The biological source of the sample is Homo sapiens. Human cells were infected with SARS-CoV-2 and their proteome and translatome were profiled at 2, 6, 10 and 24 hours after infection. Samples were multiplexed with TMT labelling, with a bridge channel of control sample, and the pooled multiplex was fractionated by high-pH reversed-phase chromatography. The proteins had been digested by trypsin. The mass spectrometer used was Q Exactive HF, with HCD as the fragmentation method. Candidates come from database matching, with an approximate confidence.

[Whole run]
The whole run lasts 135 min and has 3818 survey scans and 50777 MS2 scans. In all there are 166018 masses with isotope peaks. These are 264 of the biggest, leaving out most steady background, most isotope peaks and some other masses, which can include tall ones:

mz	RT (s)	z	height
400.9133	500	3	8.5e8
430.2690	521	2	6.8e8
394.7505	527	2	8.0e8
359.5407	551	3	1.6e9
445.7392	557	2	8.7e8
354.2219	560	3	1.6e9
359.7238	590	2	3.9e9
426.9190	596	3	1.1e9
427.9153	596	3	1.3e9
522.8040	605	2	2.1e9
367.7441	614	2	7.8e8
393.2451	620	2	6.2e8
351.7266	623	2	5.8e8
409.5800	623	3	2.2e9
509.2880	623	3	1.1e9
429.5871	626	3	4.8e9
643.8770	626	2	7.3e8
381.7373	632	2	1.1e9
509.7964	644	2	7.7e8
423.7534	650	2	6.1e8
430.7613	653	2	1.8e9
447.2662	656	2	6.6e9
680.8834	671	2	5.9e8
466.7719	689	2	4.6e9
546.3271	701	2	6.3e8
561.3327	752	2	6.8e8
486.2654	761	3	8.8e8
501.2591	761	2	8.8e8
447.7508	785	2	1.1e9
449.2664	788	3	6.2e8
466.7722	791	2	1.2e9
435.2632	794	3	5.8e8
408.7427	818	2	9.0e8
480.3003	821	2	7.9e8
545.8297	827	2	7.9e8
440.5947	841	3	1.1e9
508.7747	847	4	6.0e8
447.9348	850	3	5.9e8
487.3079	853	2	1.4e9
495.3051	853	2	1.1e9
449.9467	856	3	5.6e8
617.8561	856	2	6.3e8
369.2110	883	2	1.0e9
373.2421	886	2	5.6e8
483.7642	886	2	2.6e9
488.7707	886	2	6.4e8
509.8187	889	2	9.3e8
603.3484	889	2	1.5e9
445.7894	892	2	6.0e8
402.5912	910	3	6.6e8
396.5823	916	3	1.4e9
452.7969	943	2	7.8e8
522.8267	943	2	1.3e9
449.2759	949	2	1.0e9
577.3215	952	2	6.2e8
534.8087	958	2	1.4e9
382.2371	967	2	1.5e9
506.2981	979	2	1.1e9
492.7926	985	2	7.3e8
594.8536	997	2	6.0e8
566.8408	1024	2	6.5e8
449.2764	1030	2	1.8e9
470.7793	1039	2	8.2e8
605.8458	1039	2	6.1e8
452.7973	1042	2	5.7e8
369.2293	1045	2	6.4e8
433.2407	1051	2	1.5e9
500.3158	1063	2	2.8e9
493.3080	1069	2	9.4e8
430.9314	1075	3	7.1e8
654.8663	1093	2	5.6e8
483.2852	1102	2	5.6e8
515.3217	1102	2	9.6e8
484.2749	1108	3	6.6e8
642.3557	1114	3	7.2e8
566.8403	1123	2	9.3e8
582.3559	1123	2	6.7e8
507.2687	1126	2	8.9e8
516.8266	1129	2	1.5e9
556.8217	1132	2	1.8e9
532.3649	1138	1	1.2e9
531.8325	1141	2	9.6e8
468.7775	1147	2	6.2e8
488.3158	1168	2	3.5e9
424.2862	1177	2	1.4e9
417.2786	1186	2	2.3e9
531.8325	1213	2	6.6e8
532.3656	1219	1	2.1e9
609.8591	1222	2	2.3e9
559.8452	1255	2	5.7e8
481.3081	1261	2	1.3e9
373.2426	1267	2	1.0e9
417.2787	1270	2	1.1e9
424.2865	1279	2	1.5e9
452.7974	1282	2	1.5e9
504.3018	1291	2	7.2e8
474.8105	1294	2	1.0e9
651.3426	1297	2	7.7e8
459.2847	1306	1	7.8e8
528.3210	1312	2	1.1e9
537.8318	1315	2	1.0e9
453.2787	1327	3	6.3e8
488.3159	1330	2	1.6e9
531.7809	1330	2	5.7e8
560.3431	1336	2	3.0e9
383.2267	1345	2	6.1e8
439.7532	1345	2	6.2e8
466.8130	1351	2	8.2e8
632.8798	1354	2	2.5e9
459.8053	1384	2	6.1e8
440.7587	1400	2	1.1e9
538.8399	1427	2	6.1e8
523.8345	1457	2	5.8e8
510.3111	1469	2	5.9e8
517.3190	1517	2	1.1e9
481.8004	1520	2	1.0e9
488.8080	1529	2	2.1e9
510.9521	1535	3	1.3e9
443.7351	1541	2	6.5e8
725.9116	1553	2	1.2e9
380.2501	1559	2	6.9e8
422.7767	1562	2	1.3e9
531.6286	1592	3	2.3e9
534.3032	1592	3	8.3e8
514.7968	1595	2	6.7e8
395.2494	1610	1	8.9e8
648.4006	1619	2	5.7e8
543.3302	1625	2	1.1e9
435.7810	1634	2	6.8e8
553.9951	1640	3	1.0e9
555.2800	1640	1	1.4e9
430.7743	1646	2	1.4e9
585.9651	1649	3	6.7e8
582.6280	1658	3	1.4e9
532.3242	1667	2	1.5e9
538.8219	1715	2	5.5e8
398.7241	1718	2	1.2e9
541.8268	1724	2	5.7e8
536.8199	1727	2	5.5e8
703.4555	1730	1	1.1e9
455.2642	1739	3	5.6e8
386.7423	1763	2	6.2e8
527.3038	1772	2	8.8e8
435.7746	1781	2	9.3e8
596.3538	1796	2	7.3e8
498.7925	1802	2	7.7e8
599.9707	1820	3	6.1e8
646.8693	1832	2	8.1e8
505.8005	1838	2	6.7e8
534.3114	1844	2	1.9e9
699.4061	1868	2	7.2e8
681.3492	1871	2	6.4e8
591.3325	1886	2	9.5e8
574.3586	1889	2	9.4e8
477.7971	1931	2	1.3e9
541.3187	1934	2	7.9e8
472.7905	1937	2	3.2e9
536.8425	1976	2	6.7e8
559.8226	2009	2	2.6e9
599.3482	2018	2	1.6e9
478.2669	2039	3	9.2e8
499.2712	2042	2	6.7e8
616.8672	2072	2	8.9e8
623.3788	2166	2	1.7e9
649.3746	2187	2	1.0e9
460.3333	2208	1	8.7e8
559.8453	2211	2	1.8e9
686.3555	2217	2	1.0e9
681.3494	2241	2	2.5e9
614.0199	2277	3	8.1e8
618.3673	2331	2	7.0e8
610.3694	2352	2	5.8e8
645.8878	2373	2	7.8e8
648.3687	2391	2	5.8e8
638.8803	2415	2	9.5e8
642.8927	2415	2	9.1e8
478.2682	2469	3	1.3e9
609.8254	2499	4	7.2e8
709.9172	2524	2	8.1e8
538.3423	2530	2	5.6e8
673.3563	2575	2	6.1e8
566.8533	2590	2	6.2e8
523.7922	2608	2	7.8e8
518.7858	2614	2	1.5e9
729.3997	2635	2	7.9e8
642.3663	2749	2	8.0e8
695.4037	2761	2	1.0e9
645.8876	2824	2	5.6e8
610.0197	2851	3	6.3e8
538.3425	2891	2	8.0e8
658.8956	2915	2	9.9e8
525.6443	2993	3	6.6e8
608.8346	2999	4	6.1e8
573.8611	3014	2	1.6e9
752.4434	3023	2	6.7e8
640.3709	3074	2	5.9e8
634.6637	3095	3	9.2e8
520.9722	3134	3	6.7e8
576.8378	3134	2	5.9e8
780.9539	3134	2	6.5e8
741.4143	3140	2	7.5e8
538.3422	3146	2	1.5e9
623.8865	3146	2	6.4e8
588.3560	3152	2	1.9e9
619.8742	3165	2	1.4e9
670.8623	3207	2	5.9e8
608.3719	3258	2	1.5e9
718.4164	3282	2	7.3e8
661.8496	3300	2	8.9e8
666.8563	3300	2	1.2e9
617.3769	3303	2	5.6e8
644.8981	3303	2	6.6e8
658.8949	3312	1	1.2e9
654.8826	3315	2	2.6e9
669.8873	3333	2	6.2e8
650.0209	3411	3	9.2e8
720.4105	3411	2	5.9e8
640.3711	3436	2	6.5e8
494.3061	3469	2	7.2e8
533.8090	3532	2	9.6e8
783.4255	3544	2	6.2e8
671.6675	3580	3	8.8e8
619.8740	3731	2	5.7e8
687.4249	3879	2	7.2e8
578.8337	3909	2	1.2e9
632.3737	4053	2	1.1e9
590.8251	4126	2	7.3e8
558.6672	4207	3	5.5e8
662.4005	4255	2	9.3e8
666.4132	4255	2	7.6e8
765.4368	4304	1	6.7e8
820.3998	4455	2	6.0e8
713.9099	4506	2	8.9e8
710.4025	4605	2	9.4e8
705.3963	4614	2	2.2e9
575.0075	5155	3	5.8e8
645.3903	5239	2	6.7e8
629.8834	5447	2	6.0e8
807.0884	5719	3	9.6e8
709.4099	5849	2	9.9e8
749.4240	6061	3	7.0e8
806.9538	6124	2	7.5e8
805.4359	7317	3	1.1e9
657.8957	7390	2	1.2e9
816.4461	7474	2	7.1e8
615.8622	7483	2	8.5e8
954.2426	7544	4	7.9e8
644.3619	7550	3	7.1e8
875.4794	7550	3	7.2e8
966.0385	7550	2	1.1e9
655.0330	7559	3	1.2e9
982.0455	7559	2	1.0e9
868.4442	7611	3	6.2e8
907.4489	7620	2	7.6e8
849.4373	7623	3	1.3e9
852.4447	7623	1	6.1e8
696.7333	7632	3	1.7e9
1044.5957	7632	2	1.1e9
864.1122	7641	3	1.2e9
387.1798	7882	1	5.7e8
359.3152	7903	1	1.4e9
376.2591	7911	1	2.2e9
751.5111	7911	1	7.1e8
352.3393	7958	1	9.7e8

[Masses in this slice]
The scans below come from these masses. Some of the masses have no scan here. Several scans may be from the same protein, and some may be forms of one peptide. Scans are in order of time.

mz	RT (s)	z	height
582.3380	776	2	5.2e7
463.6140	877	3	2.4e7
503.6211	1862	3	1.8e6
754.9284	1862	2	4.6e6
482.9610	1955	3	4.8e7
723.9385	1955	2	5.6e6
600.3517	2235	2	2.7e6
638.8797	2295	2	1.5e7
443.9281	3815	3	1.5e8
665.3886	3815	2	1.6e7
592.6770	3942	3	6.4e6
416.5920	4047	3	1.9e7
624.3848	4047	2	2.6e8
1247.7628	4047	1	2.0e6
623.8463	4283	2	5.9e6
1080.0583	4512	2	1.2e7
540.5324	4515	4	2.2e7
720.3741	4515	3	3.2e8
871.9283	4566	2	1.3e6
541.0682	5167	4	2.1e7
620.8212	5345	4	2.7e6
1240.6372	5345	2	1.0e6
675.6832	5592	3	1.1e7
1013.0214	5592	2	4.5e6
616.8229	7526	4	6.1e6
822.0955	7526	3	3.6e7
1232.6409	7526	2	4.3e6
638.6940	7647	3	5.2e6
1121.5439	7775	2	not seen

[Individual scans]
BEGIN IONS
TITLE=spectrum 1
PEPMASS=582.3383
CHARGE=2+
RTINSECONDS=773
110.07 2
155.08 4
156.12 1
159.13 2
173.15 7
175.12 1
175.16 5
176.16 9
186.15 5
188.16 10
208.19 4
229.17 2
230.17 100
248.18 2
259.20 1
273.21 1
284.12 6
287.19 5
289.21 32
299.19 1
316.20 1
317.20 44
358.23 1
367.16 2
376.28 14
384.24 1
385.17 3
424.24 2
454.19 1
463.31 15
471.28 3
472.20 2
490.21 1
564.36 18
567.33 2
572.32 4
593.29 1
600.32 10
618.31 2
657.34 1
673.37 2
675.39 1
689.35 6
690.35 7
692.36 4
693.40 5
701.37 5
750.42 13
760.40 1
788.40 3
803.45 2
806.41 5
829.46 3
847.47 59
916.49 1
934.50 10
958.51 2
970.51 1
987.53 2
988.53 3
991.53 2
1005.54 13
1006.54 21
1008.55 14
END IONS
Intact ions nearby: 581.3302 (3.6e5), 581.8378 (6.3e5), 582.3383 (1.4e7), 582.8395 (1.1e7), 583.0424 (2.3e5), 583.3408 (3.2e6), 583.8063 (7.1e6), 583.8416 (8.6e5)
Rank 1: (tmt)-SPGETSK(tmt) (0.90)
Annotated peaks:
y(1)+ 376.28
y(2)+ 463.31
y(3)+ 564.36
y(4)+ 693.40
y(5)+ 750.42
y(6)+ 847.47
y(6)++ 424.24
b(1)+ 317.20
b(3)+ 471.28
b(4)+ 600.32
b(5)+ 701.37
b(6)+ 788.40
y(4)-H2O+ 675.39
y(6)-H2O+ 829.46
a(1)+ 289.21
a(4)+ 572.32
a(5)+ 673.37
a(6)+ 760.40
internal PG 155.08
internal PGE 284.12
internal PGET 385.17
internal PGETS 472.20
whole tag 230.17

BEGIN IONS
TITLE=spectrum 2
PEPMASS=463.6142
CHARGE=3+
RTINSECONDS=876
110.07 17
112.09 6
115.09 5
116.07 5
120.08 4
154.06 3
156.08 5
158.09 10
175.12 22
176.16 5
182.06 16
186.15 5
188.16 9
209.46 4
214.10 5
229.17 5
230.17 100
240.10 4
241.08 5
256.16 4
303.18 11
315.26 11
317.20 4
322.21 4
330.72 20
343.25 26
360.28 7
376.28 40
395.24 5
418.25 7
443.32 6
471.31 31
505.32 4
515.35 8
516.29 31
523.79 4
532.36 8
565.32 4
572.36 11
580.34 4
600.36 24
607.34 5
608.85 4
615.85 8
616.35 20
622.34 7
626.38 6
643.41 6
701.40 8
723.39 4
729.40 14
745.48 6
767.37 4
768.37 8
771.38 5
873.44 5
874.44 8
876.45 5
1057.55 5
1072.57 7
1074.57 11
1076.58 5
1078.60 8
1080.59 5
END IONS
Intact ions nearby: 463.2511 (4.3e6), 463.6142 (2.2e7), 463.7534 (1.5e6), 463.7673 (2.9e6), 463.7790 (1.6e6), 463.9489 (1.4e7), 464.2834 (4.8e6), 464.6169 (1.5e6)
Rank 1: (tmt)-LQEEQRK(tmt) (0.95)
Annotated peaks:
y(1)+ 376.28
y(3)++ 330.72
y(4)++ 395.24
y(6)++ 523.79
b(1)+ 343.25
b(2)+ 471.31
b(3)+ 600.36
b(4)+ 729.40
y(2)-NH3+ 515.35
y(3)-NH3+ 643.41
y(3)-NH3++ 322.21
a(1)+ 315.26
a(2)+ 443.32
a(3)+ 572.36
a(4)+ 701.40
R-NH3 immonium 112.09
whole tag 230.17

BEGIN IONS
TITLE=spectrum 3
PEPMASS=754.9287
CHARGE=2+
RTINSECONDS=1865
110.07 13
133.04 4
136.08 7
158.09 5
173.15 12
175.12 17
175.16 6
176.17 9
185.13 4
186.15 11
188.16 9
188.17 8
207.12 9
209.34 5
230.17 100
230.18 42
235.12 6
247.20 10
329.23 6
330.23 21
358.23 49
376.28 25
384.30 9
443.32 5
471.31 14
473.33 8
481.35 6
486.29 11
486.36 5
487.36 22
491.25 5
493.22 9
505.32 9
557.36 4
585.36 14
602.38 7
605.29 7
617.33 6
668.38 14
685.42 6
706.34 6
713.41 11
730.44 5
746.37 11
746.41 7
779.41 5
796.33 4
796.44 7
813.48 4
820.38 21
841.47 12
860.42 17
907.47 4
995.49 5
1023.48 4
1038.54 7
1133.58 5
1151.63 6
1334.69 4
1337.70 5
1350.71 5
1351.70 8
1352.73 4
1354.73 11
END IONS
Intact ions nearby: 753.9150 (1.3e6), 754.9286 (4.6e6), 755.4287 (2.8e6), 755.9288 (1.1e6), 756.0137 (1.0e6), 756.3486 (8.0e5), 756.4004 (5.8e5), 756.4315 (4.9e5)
Rank 1: (tmt)-QLNQQYEK(tmt) (0.99)
Annotated peaks:
y(1)+ 376.28
y(2)+ 505.32
y(3)+ 668.38
y(4)+ 796.44
y(6)+ 1038.54
y(7)+ 1151.63
b(1)+ 358.23
b(2)+ 471.31
b(3)+ 585.36
b(4)+ 713.41
b(5)+ 841.47
b(7)+ 1133.58
y(4)-NH3+ 779.41
y(5)-NH3+ 907.47
a(1)+ 330.23
a(2)+ 443.32
a(3)+ 557.36
a(4)+ 685.42
a(5)+ 813.48
p-NH3++ 746.41
Y immonium 136.08
whole tag 230.17

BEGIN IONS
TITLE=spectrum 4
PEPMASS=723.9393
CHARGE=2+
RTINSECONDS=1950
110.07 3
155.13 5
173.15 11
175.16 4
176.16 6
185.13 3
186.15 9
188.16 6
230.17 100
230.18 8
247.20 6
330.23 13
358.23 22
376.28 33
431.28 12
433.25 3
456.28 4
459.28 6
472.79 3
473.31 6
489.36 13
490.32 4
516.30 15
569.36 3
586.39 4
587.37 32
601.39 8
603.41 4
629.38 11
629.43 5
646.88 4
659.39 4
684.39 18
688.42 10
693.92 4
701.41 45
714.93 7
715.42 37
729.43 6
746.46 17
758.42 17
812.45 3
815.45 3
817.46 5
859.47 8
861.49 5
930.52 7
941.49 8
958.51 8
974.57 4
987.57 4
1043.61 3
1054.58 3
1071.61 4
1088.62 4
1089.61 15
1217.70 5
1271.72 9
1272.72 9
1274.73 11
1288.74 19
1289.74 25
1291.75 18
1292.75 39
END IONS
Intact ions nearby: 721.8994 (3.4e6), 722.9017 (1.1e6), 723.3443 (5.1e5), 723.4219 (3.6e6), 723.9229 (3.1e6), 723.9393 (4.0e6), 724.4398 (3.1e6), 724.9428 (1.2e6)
Rank 1: (tmt)-SRLDQELK(tmt) (0.99)
Annotated peaks:
y(1)+ 376.28
y(2)+ 489.36
y(4)+ 746.46
y(5)+ 861.49
y(6)+ 974.57
b(2)+ 473.31
b(3)+ 586.39
b(4)+ 701.41
b(6)+ 958.51
b(7)+ 1071.61
y(4)-NH3+ 729.43
b(2)-NH3+ 456.28
b(3)-NH3+ 569.36
b(4)-NH3+ 684.39
b(5)-NH3+ 812.45
b(6)-NH3+ 941.49
b(7)-NH3+ 1054.58
a(6)+ 930.52
a(7)+ 1043.61
p-H2O++ 714.93
p-NH3++ 715.42
whole tag 230.17

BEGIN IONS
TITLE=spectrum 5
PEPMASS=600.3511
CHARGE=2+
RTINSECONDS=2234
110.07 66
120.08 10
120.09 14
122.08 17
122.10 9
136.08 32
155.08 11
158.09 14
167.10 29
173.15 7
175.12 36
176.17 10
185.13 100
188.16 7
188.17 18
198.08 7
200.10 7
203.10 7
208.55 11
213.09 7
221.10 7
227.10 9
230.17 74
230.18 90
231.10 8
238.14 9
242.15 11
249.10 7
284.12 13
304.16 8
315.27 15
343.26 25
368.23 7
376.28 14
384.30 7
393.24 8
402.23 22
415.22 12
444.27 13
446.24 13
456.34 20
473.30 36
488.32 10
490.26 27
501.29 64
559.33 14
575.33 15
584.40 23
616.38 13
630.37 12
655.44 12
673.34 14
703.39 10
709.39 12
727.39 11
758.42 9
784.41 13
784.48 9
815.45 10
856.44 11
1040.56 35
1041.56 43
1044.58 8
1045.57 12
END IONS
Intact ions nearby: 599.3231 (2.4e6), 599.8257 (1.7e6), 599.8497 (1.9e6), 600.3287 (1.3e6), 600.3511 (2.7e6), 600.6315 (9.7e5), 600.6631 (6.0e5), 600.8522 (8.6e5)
Rank 1: (tmt)-SELAQGPLR (0.90)
Annotated peaks:
y(1)+ 175.12
b(2)+ 446.24
b(3)+ 559.33
b(4)+ 630.37
b(5)+ 758.42
b(6)+ 815.45
y(1)-NH3+ 158.09
y(3)-NH3+ 368.23
whole tag 230.17

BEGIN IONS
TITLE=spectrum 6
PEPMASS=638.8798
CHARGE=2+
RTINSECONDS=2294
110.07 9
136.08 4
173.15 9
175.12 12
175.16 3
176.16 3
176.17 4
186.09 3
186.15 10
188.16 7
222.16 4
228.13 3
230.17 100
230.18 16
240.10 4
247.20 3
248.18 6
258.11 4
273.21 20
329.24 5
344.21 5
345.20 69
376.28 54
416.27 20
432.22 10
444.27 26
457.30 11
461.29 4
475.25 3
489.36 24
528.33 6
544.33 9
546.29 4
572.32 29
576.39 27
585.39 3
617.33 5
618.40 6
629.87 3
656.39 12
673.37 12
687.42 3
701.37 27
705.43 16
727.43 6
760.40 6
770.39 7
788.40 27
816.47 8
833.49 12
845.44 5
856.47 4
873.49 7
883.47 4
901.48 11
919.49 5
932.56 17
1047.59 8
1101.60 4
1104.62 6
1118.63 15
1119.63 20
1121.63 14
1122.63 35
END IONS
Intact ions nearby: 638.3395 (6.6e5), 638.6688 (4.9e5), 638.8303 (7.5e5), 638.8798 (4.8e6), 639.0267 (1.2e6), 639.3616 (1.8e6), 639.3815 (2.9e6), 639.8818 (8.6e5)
Rank 1: (tmt)-DVQESLK(tmt) (0.99)
Annotated peaks:
y(1)+ 376.28
y(2)+ 489.36
y(3)+ 576.39
y(4)+ 705.43
y(5)+ 833.49
y(6)+ 932.56
b(1)+ 345.20
b(2)+ 444.27
b(3)+ 572.32
b(4)+ 701.37
b(5)+ 788.40
b(6)+ 901.48
y(4)-H2O+ 687.42
y(4)-H2O++ 344.21
y(5)-NH3+ 816.47
b(5)-H2O+ 770.39
b(6)-H2O+ 883.47
a(2)+ 416.27
a(3)+ 544.33
a(4)+ 673.37
a(5)+ 760.40
a(6)+ 873.49
p-H2O++ 629.87
internal VQ 228.13
internal QE-H2O 240.10
internal QE 258.11
whole tag 230.17
Likely co-fragmented peptide: (tmt)-NMAALDAADR, 2+, precursor 638.83. Ions: y(1)+ 175.12, y(4)+ 432.22, b(2)+ 475.25, b(3)+ 546.29, b(4)+ 617.33, b(6)+ 845.44

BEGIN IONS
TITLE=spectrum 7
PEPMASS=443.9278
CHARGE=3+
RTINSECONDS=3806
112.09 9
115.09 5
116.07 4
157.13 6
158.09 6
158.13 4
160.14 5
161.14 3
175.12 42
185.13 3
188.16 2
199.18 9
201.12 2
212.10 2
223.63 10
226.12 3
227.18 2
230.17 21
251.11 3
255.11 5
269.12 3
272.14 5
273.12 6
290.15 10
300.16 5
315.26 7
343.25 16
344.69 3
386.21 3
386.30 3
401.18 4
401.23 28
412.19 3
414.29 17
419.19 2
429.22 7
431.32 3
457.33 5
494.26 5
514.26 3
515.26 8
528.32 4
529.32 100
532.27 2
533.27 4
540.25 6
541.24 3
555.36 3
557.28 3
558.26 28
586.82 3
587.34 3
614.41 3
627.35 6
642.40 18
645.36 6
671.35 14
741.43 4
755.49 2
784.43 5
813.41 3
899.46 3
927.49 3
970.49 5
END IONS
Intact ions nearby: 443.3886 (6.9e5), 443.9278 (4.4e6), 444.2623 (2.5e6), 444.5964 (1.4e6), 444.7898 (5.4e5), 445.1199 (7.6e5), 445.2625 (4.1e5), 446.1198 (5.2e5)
Rank 1: (tmt)-LADLIERDR (0.99)
Annotated peaks:
y(1)+ 175.12
y(2)+ 290.15
y(3)++ 223.63
y(5)++ 344.69
y(6)++ 401.23
y(8)++ 494.26
b(1)+ 343.25
b(2)+ 414.29
b(3)+ 529.32
b(4)+ 642.40
b(5)+ 755.49
y(1)-NH3+ 158.09
y(2)-H2O+ 272.14
y(2)-NH3+ 273.12
y(3)-NH3+ 429.22
y(4)-H2O+ 557.28
y(4)-NH3+ 558.26
y(5)-NH3+ 671.35
y(6)-NH3+ 784.43
y(7)-NH3+ 899.46
y(8)-NH3+ 970.49
a(1)+ 315.26
a(2)+ 386.30
a(4)+ 614.41
internal LI-CO 199.18
internal LI 227.18
internal ADL 300.16
internal ERD 401.18
internal IERD 514.26
R-NH3 immonium 112.09
whole tag 230.17

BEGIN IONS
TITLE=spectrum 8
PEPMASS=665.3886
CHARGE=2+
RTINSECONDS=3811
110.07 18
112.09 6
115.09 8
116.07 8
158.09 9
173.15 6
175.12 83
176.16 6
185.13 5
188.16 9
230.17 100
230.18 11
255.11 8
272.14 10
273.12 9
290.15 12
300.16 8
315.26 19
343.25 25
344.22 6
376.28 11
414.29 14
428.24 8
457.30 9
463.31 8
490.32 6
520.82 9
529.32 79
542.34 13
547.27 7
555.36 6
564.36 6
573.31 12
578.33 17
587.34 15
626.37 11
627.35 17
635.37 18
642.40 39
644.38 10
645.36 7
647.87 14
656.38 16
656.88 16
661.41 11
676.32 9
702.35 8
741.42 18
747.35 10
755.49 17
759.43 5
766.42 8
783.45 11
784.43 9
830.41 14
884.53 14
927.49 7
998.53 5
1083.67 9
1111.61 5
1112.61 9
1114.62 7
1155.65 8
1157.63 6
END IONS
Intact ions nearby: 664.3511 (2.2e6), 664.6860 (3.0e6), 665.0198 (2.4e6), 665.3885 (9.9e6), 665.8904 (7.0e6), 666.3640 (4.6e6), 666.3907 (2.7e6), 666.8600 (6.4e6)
Same neutral mass as scan 7, at another charge and at about the same time. The peaks in common include scan 7's b(1)+, b(2)+, b(3)+, b(4)+, b(5)+, y(1)+ and y(2)+.
Rank 1: (tmt)-LADLIERDR (0.99)
Annotated peaks:
y(1)+ 175.12
y(2)+ 290.15
b(1)+ 343.25
b(2)+ 414.29
b(3)+ 529.32
b(4)+ 642.40
b(5)+ 755.49
b(6)+ 884.53
b(7)++ 520.82
b(8)+ 1155.65
b(8)++ 578.33
y(1)-NH3+ 158.09
y(2)-H2O+ 272.14
y(2)-NH3+ 273.12
y(3)-H2O+ 428.24
y(6)-H2O+ 783.45
y(6)-NH3+ 784.43
a(1)+ 315.26
p-H2O++ 656.38
p-NH3++ 656.88
internal ADL 300.16
R-NH3 immonium 112.09
whole tag 230.17

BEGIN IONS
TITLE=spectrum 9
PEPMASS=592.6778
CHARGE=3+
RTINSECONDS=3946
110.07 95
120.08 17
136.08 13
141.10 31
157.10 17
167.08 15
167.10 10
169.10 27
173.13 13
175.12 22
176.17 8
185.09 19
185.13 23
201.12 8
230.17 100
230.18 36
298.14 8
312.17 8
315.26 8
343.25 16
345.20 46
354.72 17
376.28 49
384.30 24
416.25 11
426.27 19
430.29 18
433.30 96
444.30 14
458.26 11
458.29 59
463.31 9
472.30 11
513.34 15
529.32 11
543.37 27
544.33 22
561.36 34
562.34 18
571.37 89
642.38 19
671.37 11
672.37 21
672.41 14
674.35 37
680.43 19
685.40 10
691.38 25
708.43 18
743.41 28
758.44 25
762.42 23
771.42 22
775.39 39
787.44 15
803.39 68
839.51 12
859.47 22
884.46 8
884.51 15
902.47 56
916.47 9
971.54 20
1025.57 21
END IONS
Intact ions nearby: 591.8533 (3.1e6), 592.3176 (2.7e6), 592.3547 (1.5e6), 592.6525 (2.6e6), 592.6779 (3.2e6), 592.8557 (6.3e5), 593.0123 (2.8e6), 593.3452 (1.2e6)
Rank 1: (tmt)-ITVEDDVGGVQGK(tmt) at M+1 (0.90)
Annotated peaks:
y(1)+ 376.28
y(2)+ 433.30
y(3)+ 561.36
b(1)+ 343.25
b(2)+ 444.30
b(3)+ 543.37
b(4)+ 672.41
b(5)+ 787.44
b(6)+ 902.47
y(3)-NH3+ 544.33
y(8)-NH3+ 971.54
b(6)-H2O+ 884.46
a(1)+ 315.26
whole tag 230.17

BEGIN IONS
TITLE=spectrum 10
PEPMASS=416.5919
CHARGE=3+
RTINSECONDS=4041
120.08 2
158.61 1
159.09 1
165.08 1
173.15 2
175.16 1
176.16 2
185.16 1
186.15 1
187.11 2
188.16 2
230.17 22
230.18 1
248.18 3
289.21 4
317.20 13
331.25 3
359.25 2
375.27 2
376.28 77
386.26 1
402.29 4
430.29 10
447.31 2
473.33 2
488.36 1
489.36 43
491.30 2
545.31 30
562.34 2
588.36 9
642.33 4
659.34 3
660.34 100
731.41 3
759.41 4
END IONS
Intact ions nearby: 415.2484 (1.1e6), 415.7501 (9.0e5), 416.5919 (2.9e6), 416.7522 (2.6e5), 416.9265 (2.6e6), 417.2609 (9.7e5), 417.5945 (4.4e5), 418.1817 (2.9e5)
Rank 1: (tmt)-SLDDVIK(tmt) (0.99)
Annotated peaks:
y(1)+ 376.28
y(2)+ 489.36
b(1)+ 317.20
b(2)+ 430.29
b(3)+ 545.31
b(4)+ 660.34
b(5)+ 759.41
y(1)-NH3+ 359.25
b(4)-H2O+ 642.33
a(1)+ 289.21
a(2)+ 402.29
a(5)+ 731.41
whole tag 230.17

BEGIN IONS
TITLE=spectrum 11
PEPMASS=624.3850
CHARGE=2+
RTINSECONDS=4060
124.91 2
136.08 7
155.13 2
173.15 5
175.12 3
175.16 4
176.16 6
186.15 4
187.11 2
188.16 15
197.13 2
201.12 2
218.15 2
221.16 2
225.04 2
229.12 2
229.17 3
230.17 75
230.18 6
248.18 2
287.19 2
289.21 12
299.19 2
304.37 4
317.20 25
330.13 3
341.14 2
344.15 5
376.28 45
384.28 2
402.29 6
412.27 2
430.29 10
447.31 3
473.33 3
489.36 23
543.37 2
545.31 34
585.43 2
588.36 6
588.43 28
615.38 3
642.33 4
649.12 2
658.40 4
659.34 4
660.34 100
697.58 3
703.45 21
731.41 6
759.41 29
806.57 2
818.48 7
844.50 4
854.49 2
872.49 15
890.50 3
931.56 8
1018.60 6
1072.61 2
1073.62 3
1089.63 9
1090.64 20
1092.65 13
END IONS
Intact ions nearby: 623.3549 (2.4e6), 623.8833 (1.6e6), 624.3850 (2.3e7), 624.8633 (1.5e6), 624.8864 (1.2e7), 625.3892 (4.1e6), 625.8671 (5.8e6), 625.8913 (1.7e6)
Same neutral mass as scan 10, in a different charge state and at about the same time. Shared peaks include that scan's b(1)+, b(2)+, b(3)+, b(4)+, b(5)+, y(1)+ and y(2)+.
Rank 1: (tmt)-SLDDVIK(tmt) (0.99)
Annotated peaks:
y(1)+ 376.28
y(2)+ 489.36
y(3)+ 588.43
y(4)+ 703.45
y(5)+ 818.48
y(6)+ 931.56
b(1)+ 317.20
b(2)+ 430.29
b(3)+ 545.31
b(4)+ 660.34
b(5)+ 759.41
b(6)+ 872.49
b(2)-H2O+ 412.27
b(4)-H2O+ 642.33
b(6)-H2O+ 854.49
a(1)+ 289.21
a(2)+ 402.29
a(5)+ 731.41
a(6)+ 844.50
p-H2O++ 615.38
internal LD-CO 201.12
internal LD 229.12
internal DDV 330.13
internal LDD 344.15
whole tag 230.17

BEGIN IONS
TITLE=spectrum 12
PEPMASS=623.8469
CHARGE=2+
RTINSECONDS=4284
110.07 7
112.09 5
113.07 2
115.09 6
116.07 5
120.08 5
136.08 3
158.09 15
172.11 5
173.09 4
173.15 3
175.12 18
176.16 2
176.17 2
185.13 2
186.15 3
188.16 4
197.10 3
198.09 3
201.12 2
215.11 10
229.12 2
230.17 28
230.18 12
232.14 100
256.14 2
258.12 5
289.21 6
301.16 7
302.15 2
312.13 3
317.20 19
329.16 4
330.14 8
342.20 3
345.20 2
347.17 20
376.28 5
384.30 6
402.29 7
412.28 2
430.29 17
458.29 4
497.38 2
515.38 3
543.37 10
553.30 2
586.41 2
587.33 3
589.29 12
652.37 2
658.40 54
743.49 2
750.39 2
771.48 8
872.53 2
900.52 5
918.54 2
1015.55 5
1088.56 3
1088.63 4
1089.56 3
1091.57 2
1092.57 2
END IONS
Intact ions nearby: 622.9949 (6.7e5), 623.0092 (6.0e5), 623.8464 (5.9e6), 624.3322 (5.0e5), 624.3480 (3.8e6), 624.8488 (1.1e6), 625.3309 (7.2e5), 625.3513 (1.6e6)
Rank 1: (tmt)-SLEDEIVGR (0.35) or other (0.65)
Annotated peaks:
y(1)+ 175.12
y(2)+ 232.14
b(1)+ 317.20
b(2)+ 430.29
b(7)+ 1015.55
y(1)-NH3+ 158.09
y(2)-NH3+ 215.11
b(2)-H2O+ 412.28
a(1)+ 289.21
a(2)+ 402.29
internal EIV 342.20
R-NH3 immonium 112.09
whole tag 230.17

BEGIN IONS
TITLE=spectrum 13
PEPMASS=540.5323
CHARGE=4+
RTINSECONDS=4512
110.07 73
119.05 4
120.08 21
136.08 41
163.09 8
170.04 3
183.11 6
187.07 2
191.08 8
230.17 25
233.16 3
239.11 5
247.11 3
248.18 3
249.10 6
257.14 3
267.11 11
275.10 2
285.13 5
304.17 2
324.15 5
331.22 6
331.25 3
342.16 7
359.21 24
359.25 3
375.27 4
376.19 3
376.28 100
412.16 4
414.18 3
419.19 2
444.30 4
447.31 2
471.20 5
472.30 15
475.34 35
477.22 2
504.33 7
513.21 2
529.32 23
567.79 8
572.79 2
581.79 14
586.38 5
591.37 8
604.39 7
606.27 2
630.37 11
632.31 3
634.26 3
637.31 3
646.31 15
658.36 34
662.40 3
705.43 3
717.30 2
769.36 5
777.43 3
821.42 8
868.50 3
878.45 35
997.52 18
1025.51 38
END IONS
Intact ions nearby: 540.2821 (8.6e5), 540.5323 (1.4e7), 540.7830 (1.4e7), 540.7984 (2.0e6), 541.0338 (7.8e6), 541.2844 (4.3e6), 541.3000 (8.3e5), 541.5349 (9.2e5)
Rank 1: (tmt)-ELGEYGFHEYTEVK(tmt) (0.99)
Annotated peaks:
y(1)+ 376.28
y(2)+ 475.34
y(3)+ 604.39
y(4)+ 705.43
y(5)+ 868.50
b(1)+ 359.21
b(2)+ 472.30
b(3)+ 529.32
b(4)+ 658.36
b(5)+ 821.42
b(6)+ 878.45
b(7)+ 1025.51
b(8)++ 581.79
b(9)++ 646.31
y(1)-NH3+ 359.25
y(3)-H2O+ 586.38
b(8)-H2O++ 572.79
b(9)-H2O++ 637.31
b(11)-H2O++ 769.36
a(1)+ 331.22
a(2)+ 444.30
a(4)+ 630.37
a(7)+ 997.52
internal GE 187.07
internal HE-CO 239.11
internal HE-H2O 249.10
internal FH-CO 257.14
internal HE 267.11
internal FH 285.13
internal GFH 342.16
internal FHE 414.18
internal GFHE 471.20
H immonium 110.07
F immonium 120.08
Y immonium 136.08
whole tag 230.17

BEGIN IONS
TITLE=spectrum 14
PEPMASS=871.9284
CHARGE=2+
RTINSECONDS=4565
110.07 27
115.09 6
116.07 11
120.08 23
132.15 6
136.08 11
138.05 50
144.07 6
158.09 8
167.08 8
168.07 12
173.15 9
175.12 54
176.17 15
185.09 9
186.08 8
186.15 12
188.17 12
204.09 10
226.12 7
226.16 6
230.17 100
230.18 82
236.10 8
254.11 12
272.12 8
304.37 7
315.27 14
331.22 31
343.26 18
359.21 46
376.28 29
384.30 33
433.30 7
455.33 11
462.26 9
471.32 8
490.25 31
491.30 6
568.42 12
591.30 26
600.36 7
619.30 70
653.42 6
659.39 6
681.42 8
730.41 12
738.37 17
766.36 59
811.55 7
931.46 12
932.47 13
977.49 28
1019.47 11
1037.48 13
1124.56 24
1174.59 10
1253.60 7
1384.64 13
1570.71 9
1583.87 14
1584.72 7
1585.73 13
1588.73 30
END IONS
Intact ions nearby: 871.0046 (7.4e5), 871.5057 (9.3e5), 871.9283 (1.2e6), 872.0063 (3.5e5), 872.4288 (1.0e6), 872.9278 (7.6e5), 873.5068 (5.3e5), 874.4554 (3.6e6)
Rank 1: (tmt)-EMEFPSSLTSTER (0.99)
Annotated peaks:
y(1)+ 175.12
y(9)+ 977.49
y(10)+ 1124.56
y(11)+ 1253.60
y(12)+ 1384.64
b(1)+ 359.21
b(2)+ 490.25
b(3)+ 619.30
b(4)+ 766.36
b(7)+ 1037.48
y(1)-NH3+ 158.09
b(7)-H2O+ 1019.47
a(1)+ 331.22
a(2)+ 462.26
a(3)+ 591.30
a(4)+ 738.37
internal PSS-H2O 254.11
internal PSS 272.12
F immonium 120.08
whole tag 230.17

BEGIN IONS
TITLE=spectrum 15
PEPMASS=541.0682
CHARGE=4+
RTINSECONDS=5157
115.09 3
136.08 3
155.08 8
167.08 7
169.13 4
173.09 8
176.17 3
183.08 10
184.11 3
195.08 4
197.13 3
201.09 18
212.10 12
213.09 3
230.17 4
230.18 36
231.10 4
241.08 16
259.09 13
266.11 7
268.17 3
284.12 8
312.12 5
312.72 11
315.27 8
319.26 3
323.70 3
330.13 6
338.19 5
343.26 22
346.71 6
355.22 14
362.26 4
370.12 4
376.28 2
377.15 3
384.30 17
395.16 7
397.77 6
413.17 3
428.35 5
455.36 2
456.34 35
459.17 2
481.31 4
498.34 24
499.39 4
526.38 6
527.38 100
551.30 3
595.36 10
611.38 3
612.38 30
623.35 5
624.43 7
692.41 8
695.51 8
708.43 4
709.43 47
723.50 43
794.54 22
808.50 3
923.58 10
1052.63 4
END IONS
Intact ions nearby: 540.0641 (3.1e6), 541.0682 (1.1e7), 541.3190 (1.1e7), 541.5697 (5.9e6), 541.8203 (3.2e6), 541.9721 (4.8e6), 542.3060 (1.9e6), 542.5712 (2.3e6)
Rank 1: (tmt)-LLAPVNC(cam)PIADFLMK(tmt) at M+1 (0.30) or other (0.70)
Annotated peaks:
y(1)+ 376.28
b(1)+ 343.26
b(2)+ 456.34
b(3)+ 527.38
b(4)+ 624.43
b(5)+ 723.50
a(1)+ 315.27
a(2)+ 428.35
a(3)+ 499.39
a(5)+ 695.51

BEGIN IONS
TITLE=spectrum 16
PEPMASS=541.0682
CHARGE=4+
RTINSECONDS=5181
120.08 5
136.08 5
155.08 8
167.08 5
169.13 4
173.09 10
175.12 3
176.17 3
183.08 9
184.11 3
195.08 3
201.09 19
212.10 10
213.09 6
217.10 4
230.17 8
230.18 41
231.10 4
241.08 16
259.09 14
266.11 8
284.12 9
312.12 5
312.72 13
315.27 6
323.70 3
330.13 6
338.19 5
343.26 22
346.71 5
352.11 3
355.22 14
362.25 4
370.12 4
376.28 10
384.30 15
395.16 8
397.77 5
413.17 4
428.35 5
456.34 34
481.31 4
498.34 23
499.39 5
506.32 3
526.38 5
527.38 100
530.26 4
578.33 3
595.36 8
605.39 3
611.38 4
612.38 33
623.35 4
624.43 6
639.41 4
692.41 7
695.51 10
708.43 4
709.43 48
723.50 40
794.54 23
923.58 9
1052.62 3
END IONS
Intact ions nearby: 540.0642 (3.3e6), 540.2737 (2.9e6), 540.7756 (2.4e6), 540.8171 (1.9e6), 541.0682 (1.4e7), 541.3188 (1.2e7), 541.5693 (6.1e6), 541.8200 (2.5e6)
Rank 1: (tmt)-LLAPVNC(cam)PIADFLMK(tmt) at M+1 (0.35) or other (0.65)
Annotated peaks:
y(1)+ 376.28
b(1)+ 343.26
b(2)+ 456.34
b(3)+ 527.38
b(4)+ 624.43
b(5)+ 723.50
a(1)+ 315.27
a(2)+ 428.35
a(3)+ 499.39
a(5)+ 695.51
F immonium 120.08
whole tag 230.17

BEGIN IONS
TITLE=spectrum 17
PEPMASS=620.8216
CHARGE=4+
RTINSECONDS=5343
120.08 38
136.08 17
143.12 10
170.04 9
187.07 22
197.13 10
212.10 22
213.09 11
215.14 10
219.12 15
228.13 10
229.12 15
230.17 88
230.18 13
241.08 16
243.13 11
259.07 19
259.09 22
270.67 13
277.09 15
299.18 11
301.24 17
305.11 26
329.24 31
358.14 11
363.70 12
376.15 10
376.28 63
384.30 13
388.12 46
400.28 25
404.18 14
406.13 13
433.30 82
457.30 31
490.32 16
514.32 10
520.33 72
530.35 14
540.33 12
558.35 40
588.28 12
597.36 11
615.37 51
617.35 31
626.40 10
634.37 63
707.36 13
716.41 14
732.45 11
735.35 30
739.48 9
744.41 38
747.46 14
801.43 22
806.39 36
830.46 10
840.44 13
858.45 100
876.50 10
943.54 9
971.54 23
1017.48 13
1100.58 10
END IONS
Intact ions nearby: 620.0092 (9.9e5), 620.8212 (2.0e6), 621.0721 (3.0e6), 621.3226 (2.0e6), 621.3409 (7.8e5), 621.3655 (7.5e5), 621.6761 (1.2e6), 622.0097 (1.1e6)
Rank 1: (tmt)-VAGTGEGGLEEM(ox)VEELNSGK(tmt) (0.99)
Annotated peaks:
y(1)+ 376.28
y(2)+ 433.30
y(3)+ 520.33
y(4)+ 634.37
y(5)+ 747.46
y(6)+ 876.50
b(1)+ 329.24
b(2)+ 400.28
b(3)+ 457.30
b(4)+ 558.35
b(5)+ 615.37
b(6)+ 744.41
b(7)+ 801.43
b(8)+ 858.45
b(9)+ 971.54
b(10)+ 1100.58
y(4)-NH3+ 617.35
b(4)-H2O+ 540.33
b(5)-H2O+ 597.36
b(8)-H2O+ 840.44
a(1)+ 301.24
a(4)+ 530.35
a(6)+ 716.41
a(8)+ 830.46
a(9)+ 943.54
internal GE 187.07
internal LE-CO 215.14
internal LN 228.13
internal VE 229.12
internal EE-H2O 241.08
internal LE 243.13
internal EM(ox)-H2O 259.07
internal EE 259.09
internal EM(ox) 277.09
internal EM(ox)V-H2O 358.14
internal EM(ox)V 376.15
internal EEM(ox)-H2O 388.12
internal EEM(ox) 406.13
whole tag 230.17

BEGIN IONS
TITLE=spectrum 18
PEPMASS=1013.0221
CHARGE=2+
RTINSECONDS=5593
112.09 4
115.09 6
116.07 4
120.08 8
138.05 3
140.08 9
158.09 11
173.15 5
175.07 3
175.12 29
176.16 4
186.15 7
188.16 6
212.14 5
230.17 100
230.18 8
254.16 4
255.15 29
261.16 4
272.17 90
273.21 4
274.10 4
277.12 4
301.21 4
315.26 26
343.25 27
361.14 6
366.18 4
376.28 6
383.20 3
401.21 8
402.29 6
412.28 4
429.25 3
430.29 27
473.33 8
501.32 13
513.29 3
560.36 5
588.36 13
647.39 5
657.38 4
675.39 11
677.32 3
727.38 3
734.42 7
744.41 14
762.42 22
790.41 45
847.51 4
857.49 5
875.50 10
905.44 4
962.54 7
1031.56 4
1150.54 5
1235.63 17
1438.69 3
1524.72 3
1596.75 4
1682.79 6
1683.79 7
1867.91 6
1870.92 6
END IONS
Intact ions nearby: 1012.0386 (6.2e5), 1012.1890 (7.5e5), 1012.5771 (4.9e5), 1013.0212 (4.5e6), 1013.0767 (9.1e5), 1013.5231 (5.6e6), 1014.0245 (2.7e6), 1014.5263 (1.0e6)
Rank 1: (tmt)-LSASSSISSADLFEEPR (0.99)
Annotated peaks:
y(1)+ 175.12
y(2)+ 272.17
y(3)+ 401.21
y(5)+ 677.32
y(6)+ 790.41
y(7)+ 905.44
y(10)+ 1150.54
y(14)+ 1524.72
y(16)+ 1682.79
b(1)+ 343.25
b(2)+ 430.29
b(3)+ 501.32
b(4)+ 588.36
b(5)+ 675.39
b(6)+ 762.42
b(7)+ 875.50
b(8)+ 962.54
b(11)+ 1235.63
y(1)-NH3+ 158.09
y(2)-H2O+ 254.16
y(2)-NH3+ 255.15
y(3)-H2O+ 383.20
b(2)-H2O+ 412.28
b(5)-H2O+ 657.38
b(6)-H2O+ 744.41
b(7)-H2O+ 857.49
b(9)-H2O+ 1031.56
a(1)+ 315.26
a(2)+ 402.29
a(3)+ 473.33
a(4)+ 560.36
a(5)+ 647.39
a(6)+ 734.42
a(7)+ 847.51
internal SS 175.07
internal LF 261.16
internal SAD 274.10
internal FE 277.12
internal SSAD 361.14
R-NH3 immonium 112.09
F immonium 120.08
whole tag 230.17
y(16)+ isotope 1683.79

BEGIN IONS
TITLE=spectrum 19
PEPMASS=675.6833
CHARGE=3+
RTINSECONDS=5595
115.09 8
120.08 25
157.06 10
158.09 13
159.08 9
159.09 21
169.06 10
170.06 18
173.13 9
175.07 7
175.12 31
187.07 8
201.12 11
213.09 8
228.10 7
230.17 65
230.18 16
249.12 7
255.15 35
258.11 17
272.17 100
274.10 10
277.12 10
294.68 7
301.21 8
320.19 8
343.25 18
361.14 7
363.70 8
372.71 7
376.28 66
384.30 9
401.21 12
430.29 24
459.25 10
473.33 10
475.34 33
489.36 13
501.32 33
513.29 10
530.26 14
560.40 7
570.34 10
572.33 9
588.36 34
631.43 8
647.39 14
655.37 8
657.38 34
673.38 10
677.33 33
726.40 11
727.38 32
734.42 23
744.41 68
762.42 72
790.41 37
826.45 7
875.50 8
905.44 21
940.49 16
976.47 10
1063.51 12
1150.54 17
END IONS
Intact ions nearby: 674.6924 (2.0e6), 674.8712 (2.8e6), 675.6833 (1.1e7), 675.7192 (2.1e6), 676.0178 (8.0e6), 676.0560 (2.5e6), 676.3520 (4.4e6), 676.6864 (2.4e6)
The same neutral mass as scan 18, at another charge and at about the same time. Recurring here: scan 18's b(7)+, y(1)+, y(2)+, y(3)+, y(5)+, y(6)+, y(7)+ and y(10)+.
Rank 1: (tmt)-LSASSSISSADLFEEPR (0.99)
Annotated peaks:
y(1)+ 175.12
y(2)+ 272.17
y(3)+ 401.21
y(4)+ 530.26
y(5)+ 677.33
y(6)+ 790.41
y(7)+ 905.44
y(8)+ 976.47
y(9)+ 1063.51
y(10)+ 1150.54
b(1)+ 343.25
b(2)+ 430.29
b(3)+ 501.32
b(4)+ 588.36
b(6)+ 762.42
b(7)+ 875.50
y(1)-NH3+ 158.09
y(2)-NH3+ 255.15
b(4)-H2O+ 570.34
b(5)-H2O+ 657.38
b(6)-H2O+ 744.41
a(3)+ 473.33
a(6)+ 734.42
internal SS-H2O 157.06
internal SA 159.08
internal SI-CO 173.13
internal SS 175.07
internal AD 187.07
internal SI 201.12
internal FE-CO 249.12
internal SAD 274.10
internal FE 277.12
internal SSAD 361.14
F immonium 120.08
whole tag 230.17
Likely co-fragmented peptide: (tmt)-APDVDVNIAGPDAALK(tmt), 3+, precursor 675.39. Ions: y(1)+ 376.28, y(2)+ 489.36, b(3)+ 513.29, y(3)+ 560.40, y(4)+ 631.43, b(5)+ 727.38, b(6)+ 826.45, b(7)+ 940.49

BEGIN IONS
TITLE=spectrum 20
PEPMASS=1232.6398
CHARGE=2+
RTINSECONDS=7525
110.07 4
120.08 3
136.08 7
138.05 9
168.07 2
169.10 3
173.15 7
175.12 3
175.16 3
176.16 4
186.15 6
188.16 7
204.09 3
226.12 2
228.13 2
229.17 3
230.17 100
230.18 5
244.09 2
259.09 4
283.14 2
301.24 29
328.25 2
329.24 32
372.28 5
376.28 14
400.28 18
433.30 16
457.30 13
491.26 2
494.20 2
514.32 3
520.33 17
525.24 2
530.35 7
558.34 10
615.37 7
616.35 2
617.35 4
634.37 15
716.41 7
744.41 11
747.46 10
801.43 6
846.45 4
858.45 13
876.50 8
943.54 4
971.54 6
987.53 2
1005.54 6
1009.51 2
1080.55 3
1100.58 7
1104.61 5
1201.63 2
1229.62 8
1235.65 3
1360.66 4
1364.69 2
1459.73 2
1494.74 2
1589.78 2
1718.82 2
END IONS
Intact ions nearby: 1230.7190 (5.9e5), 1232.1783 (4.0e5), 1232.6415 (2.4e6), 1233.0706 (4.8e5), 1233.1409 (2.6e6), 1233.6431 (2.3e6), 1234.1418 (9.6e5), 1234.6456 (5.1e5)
Compared with scan 17, this peptide measures about 15.99 Da lighter. Recurring here: scan 17's b(9)+, b(10)+, y(1)+, y(2)+, y(3)+, y(4)+, y(5)+ and y(6)+.
Rank 1: (tmt)-VAGTGEGGLEEMVEELNSGK(tmt) (0.99)
Annotated peaks:
y(1)+ 376.28
y(2)+ 433.30
y(3)+ 520.33
y(4)+ 634.37
y(5)+ 747.46
y(6)+ 876.50
y(7)+ 1005.54
y(8)+ 1104.61
y(9)+ 1235.65
y(10)+ 1364.69
b(1)+ 329.24
b(2)+ 400.28
b(3)+ 457.30
b(4)+ 558.34
b(5)+ 615.37
b(6)+ 744.41
b(7)+ 801.43
b(8)+ 858.45
b(9)+ 971.54
b(10)+ 1100.58
b(11)+ 1229.62
b(12)+ 1360.66
b(13)+ 1459.73
y(4)-NH3+ 617.35
y(7)-H2O+ 987.53
a(1)+ 301.24
a(2)+ 372.28
a(4)+ 530.35
a(6)+ 716.41
a(9)+ 943.54
a(11)+ 1201.63
internal LN 228.13
internal GEG 244.09
internal EE 259.09
whole tag 230.17

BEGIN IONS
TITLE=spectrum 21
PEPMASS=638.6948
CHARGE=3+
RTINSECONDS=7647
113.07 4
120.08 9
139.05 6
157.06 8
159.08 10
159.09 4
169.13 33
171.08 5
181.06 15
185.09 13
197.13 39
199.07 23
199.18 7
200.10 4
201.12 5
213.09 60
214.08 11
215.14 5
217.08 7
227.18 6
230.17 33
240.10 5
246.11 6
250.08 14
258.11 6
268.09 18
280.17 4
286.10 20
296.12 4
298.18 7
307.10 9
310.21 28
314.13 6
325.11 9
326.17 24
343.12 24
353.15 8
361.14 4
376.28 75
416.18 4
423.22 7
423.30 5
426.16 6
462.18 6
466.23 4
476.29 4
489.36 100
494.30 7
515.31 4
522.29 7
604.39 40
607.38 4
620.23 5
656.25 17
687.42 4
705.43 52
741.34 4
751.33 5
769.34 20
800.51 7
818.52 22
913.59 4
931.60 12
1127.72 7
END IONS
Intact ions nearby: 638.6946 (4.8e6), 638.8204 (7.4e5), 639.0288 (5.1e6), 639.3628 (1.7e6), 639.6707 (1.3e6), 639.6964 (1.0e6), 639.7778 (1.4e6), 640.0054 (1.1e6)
Rank 1: (ac)-SSSGTPDLPVLLTDLK(tmt) (0.99)
Annotated peaks:
y(1)+ 376.28
y(2)+ 489.36
y(3)+ 604.39
y(4)+ 705.43
y(5)+ 818.52
y(6)+ 931.60
y(8)+ 1127.72
b(2)+ 217.08
b(4)+ 361.14
b(5)+ 462.18
y(4)-H2O+ 687.42
y(5)-H2O+ 800.51
y(6)-H2O+ 913.59
b(2)-H2O+ 199.07
b(3)-H2O+ 286.10
b(4)-H2O+ 343.12
b(7)-H2O+ 656.25
b(8)-H2O+ 769.34
internal GT 159.08
internal PV-CO 169.13
internal PD-CO 185.09
internal PV 197.13
internal LL-CO 199.18
internal PD 213.09
internal LT 215.14
internal LL 227.18
internal SGT 246.11
internal TPD-H2O 296.12
internal LPV 310.21
internal TPD 314.13
internal PDL 326.17
internal PDLP 423.22
internal LPVL 423.30
internal PDLPV 522.29
whole tag 230.17

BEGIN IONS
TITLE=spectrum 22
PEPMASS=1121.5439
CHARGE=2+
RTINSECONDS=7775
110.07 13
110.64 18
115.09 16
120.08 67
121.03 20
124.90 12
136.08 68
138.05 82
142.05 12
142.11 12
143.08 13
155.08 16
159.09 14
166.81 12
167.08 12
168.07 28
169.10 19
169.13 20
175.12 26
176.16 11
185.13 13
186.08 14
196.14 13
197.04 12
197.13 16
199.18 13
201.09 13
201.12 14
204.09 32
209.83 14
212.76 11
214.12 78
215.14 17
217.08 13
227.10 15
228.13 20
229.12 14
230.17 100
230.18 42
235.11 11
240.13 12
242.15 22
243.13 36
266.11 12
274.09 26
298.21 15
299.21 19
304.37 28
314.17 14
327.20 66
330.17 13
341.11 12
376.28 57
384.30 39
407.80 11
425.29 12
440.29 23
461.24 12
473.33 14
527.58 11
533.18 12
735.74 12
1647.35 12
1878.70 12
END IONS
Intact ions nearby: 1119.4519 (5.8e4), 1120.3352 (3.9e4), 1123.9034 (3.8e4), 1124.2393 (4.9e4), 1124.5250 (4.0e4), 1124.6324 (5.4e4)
Rank 1: no confident match

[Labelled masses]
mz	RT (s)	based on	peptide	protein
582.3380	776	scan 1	(tmt)-SPGETSK(tmt)	-
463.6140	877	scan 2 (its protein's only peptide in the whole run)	(tmt)-LQEEQRK(tmt)	C1orf185 (or a close relative) (rests on one peptide)
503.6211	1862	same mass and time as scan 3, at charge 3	(tmt)-QLNQQYEK(tmt)	ORC2
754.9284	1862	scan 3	(tmt)-QLNQQYEK(tmt)	ORC2
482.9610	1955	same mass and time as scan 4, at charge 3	(tmt)-SRLDQELK(tmt)	RPS9
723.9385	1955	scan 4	(tmt)-SRLDQELK(tmt)	RPS9
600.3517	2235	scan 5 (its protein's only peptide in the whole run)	(tmt)-SELAQGPLR	PXDC1 (rests on one peptide)
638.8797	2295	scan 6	(tmt)-DVQESLK(tmt)	ORC2
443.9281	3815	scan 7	(tmt)-LADLIERDR	ALDH1A1 (or a close relative)
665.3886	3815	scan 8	(tmt)-LADLIERDR	ALDH1A1 (or a close relative)
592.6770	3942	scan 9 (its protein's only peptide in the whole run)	(tmt)-ITVEDDVGGVQGK(tmt) at M+1	RAD51AP1 (rests on one peptide)
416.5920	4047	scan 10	(tmt)-SLDDVIK(tmt)	ALDH1A1
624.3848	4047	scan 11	(tmt)-SLDDVIK(tmt)	ALDH1A1
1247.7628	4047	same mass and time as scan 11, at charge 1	(tmt)-SLDDVIK(tmt)	ALDH1A1
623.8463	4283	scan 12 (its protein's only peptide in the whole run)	(tmt)-SLEDEIVGR (only a guess)	MRLN, if the peptide is right (rests on one peptide)
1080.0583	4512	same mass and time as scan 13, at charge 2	(tmt)-ELGEYGFHEYTEVK(tmt)	ALDH1A1
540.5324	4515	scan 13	(tmt)-ELGEYGFHEYTEVK(tmt)	ALDH1A1
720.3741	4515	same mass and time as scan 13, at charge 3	(tmt)-ELGEYGFHEYTEVK(tmt)	ALDH1A1
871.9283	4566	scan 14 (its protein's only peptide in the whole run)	(tmt)-EMEFPSSLTSTER	YTHDC2 (rests on one peptide)
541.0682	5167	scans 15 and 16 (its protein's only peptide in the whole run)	(tmt)-LLAPVNC(cam)PIADFLMK(tmt) at M+1 (only a guess)	YTHDC2, if the peptide is right (rests on one peptide)
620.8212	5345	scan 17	(tmt)-VAGTGEGGLEEM(ox)VEELNSGK(tmt)	DBNL
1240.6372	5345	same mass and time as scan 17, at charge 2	(tmt)-VAGTGEGGLEEM(ox)VEELNSGK(tmt)	DBNL
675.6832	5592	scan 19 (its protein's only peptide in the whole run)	(tmt)-LSASSSISSADLFEEPR	ARFGAP3 (rests on one peptide)
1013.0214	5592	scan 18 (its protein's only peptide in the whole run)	(tmt)-LSASSSISSADLFEEPR	ARFGAP3 (rests on one peptide)
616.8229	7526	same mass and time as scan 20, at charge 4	(tmt)-VAGTGEGGLEEMVEELNSGK(tmt)	DBNL
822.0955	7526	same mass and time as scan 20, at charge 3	(tmt)-VAGTGEGGLEEMVEELNSGK(tmt)	DBNL
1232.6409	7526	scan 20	(tmt)-VAGTGEGGLEEMVEELNSGK(tmt)	DBNL
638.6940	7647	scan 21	(ac)-SSSGTPDLPVLLTDLK(tmt)	ALDH1A1
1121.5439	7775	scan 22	unlabelled	-

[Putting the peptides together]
- Scans 3 and 6: 2 peptides of Origin recognition complex subunit 2 (ORC2, Q13416). These scans cover residues 77-83 and 289-296 of its 577 residues.
- Scans 7, 8, 10, 11, 13 and 21: 4 peptides of Aldehyde dehydrogenase 1A1 (ALDH1A1, P00352). These scans cover residues 2-17, 92-100, 413-419 and 477-490 of its 501 residues. 1 of the peptides could also come from a close relative.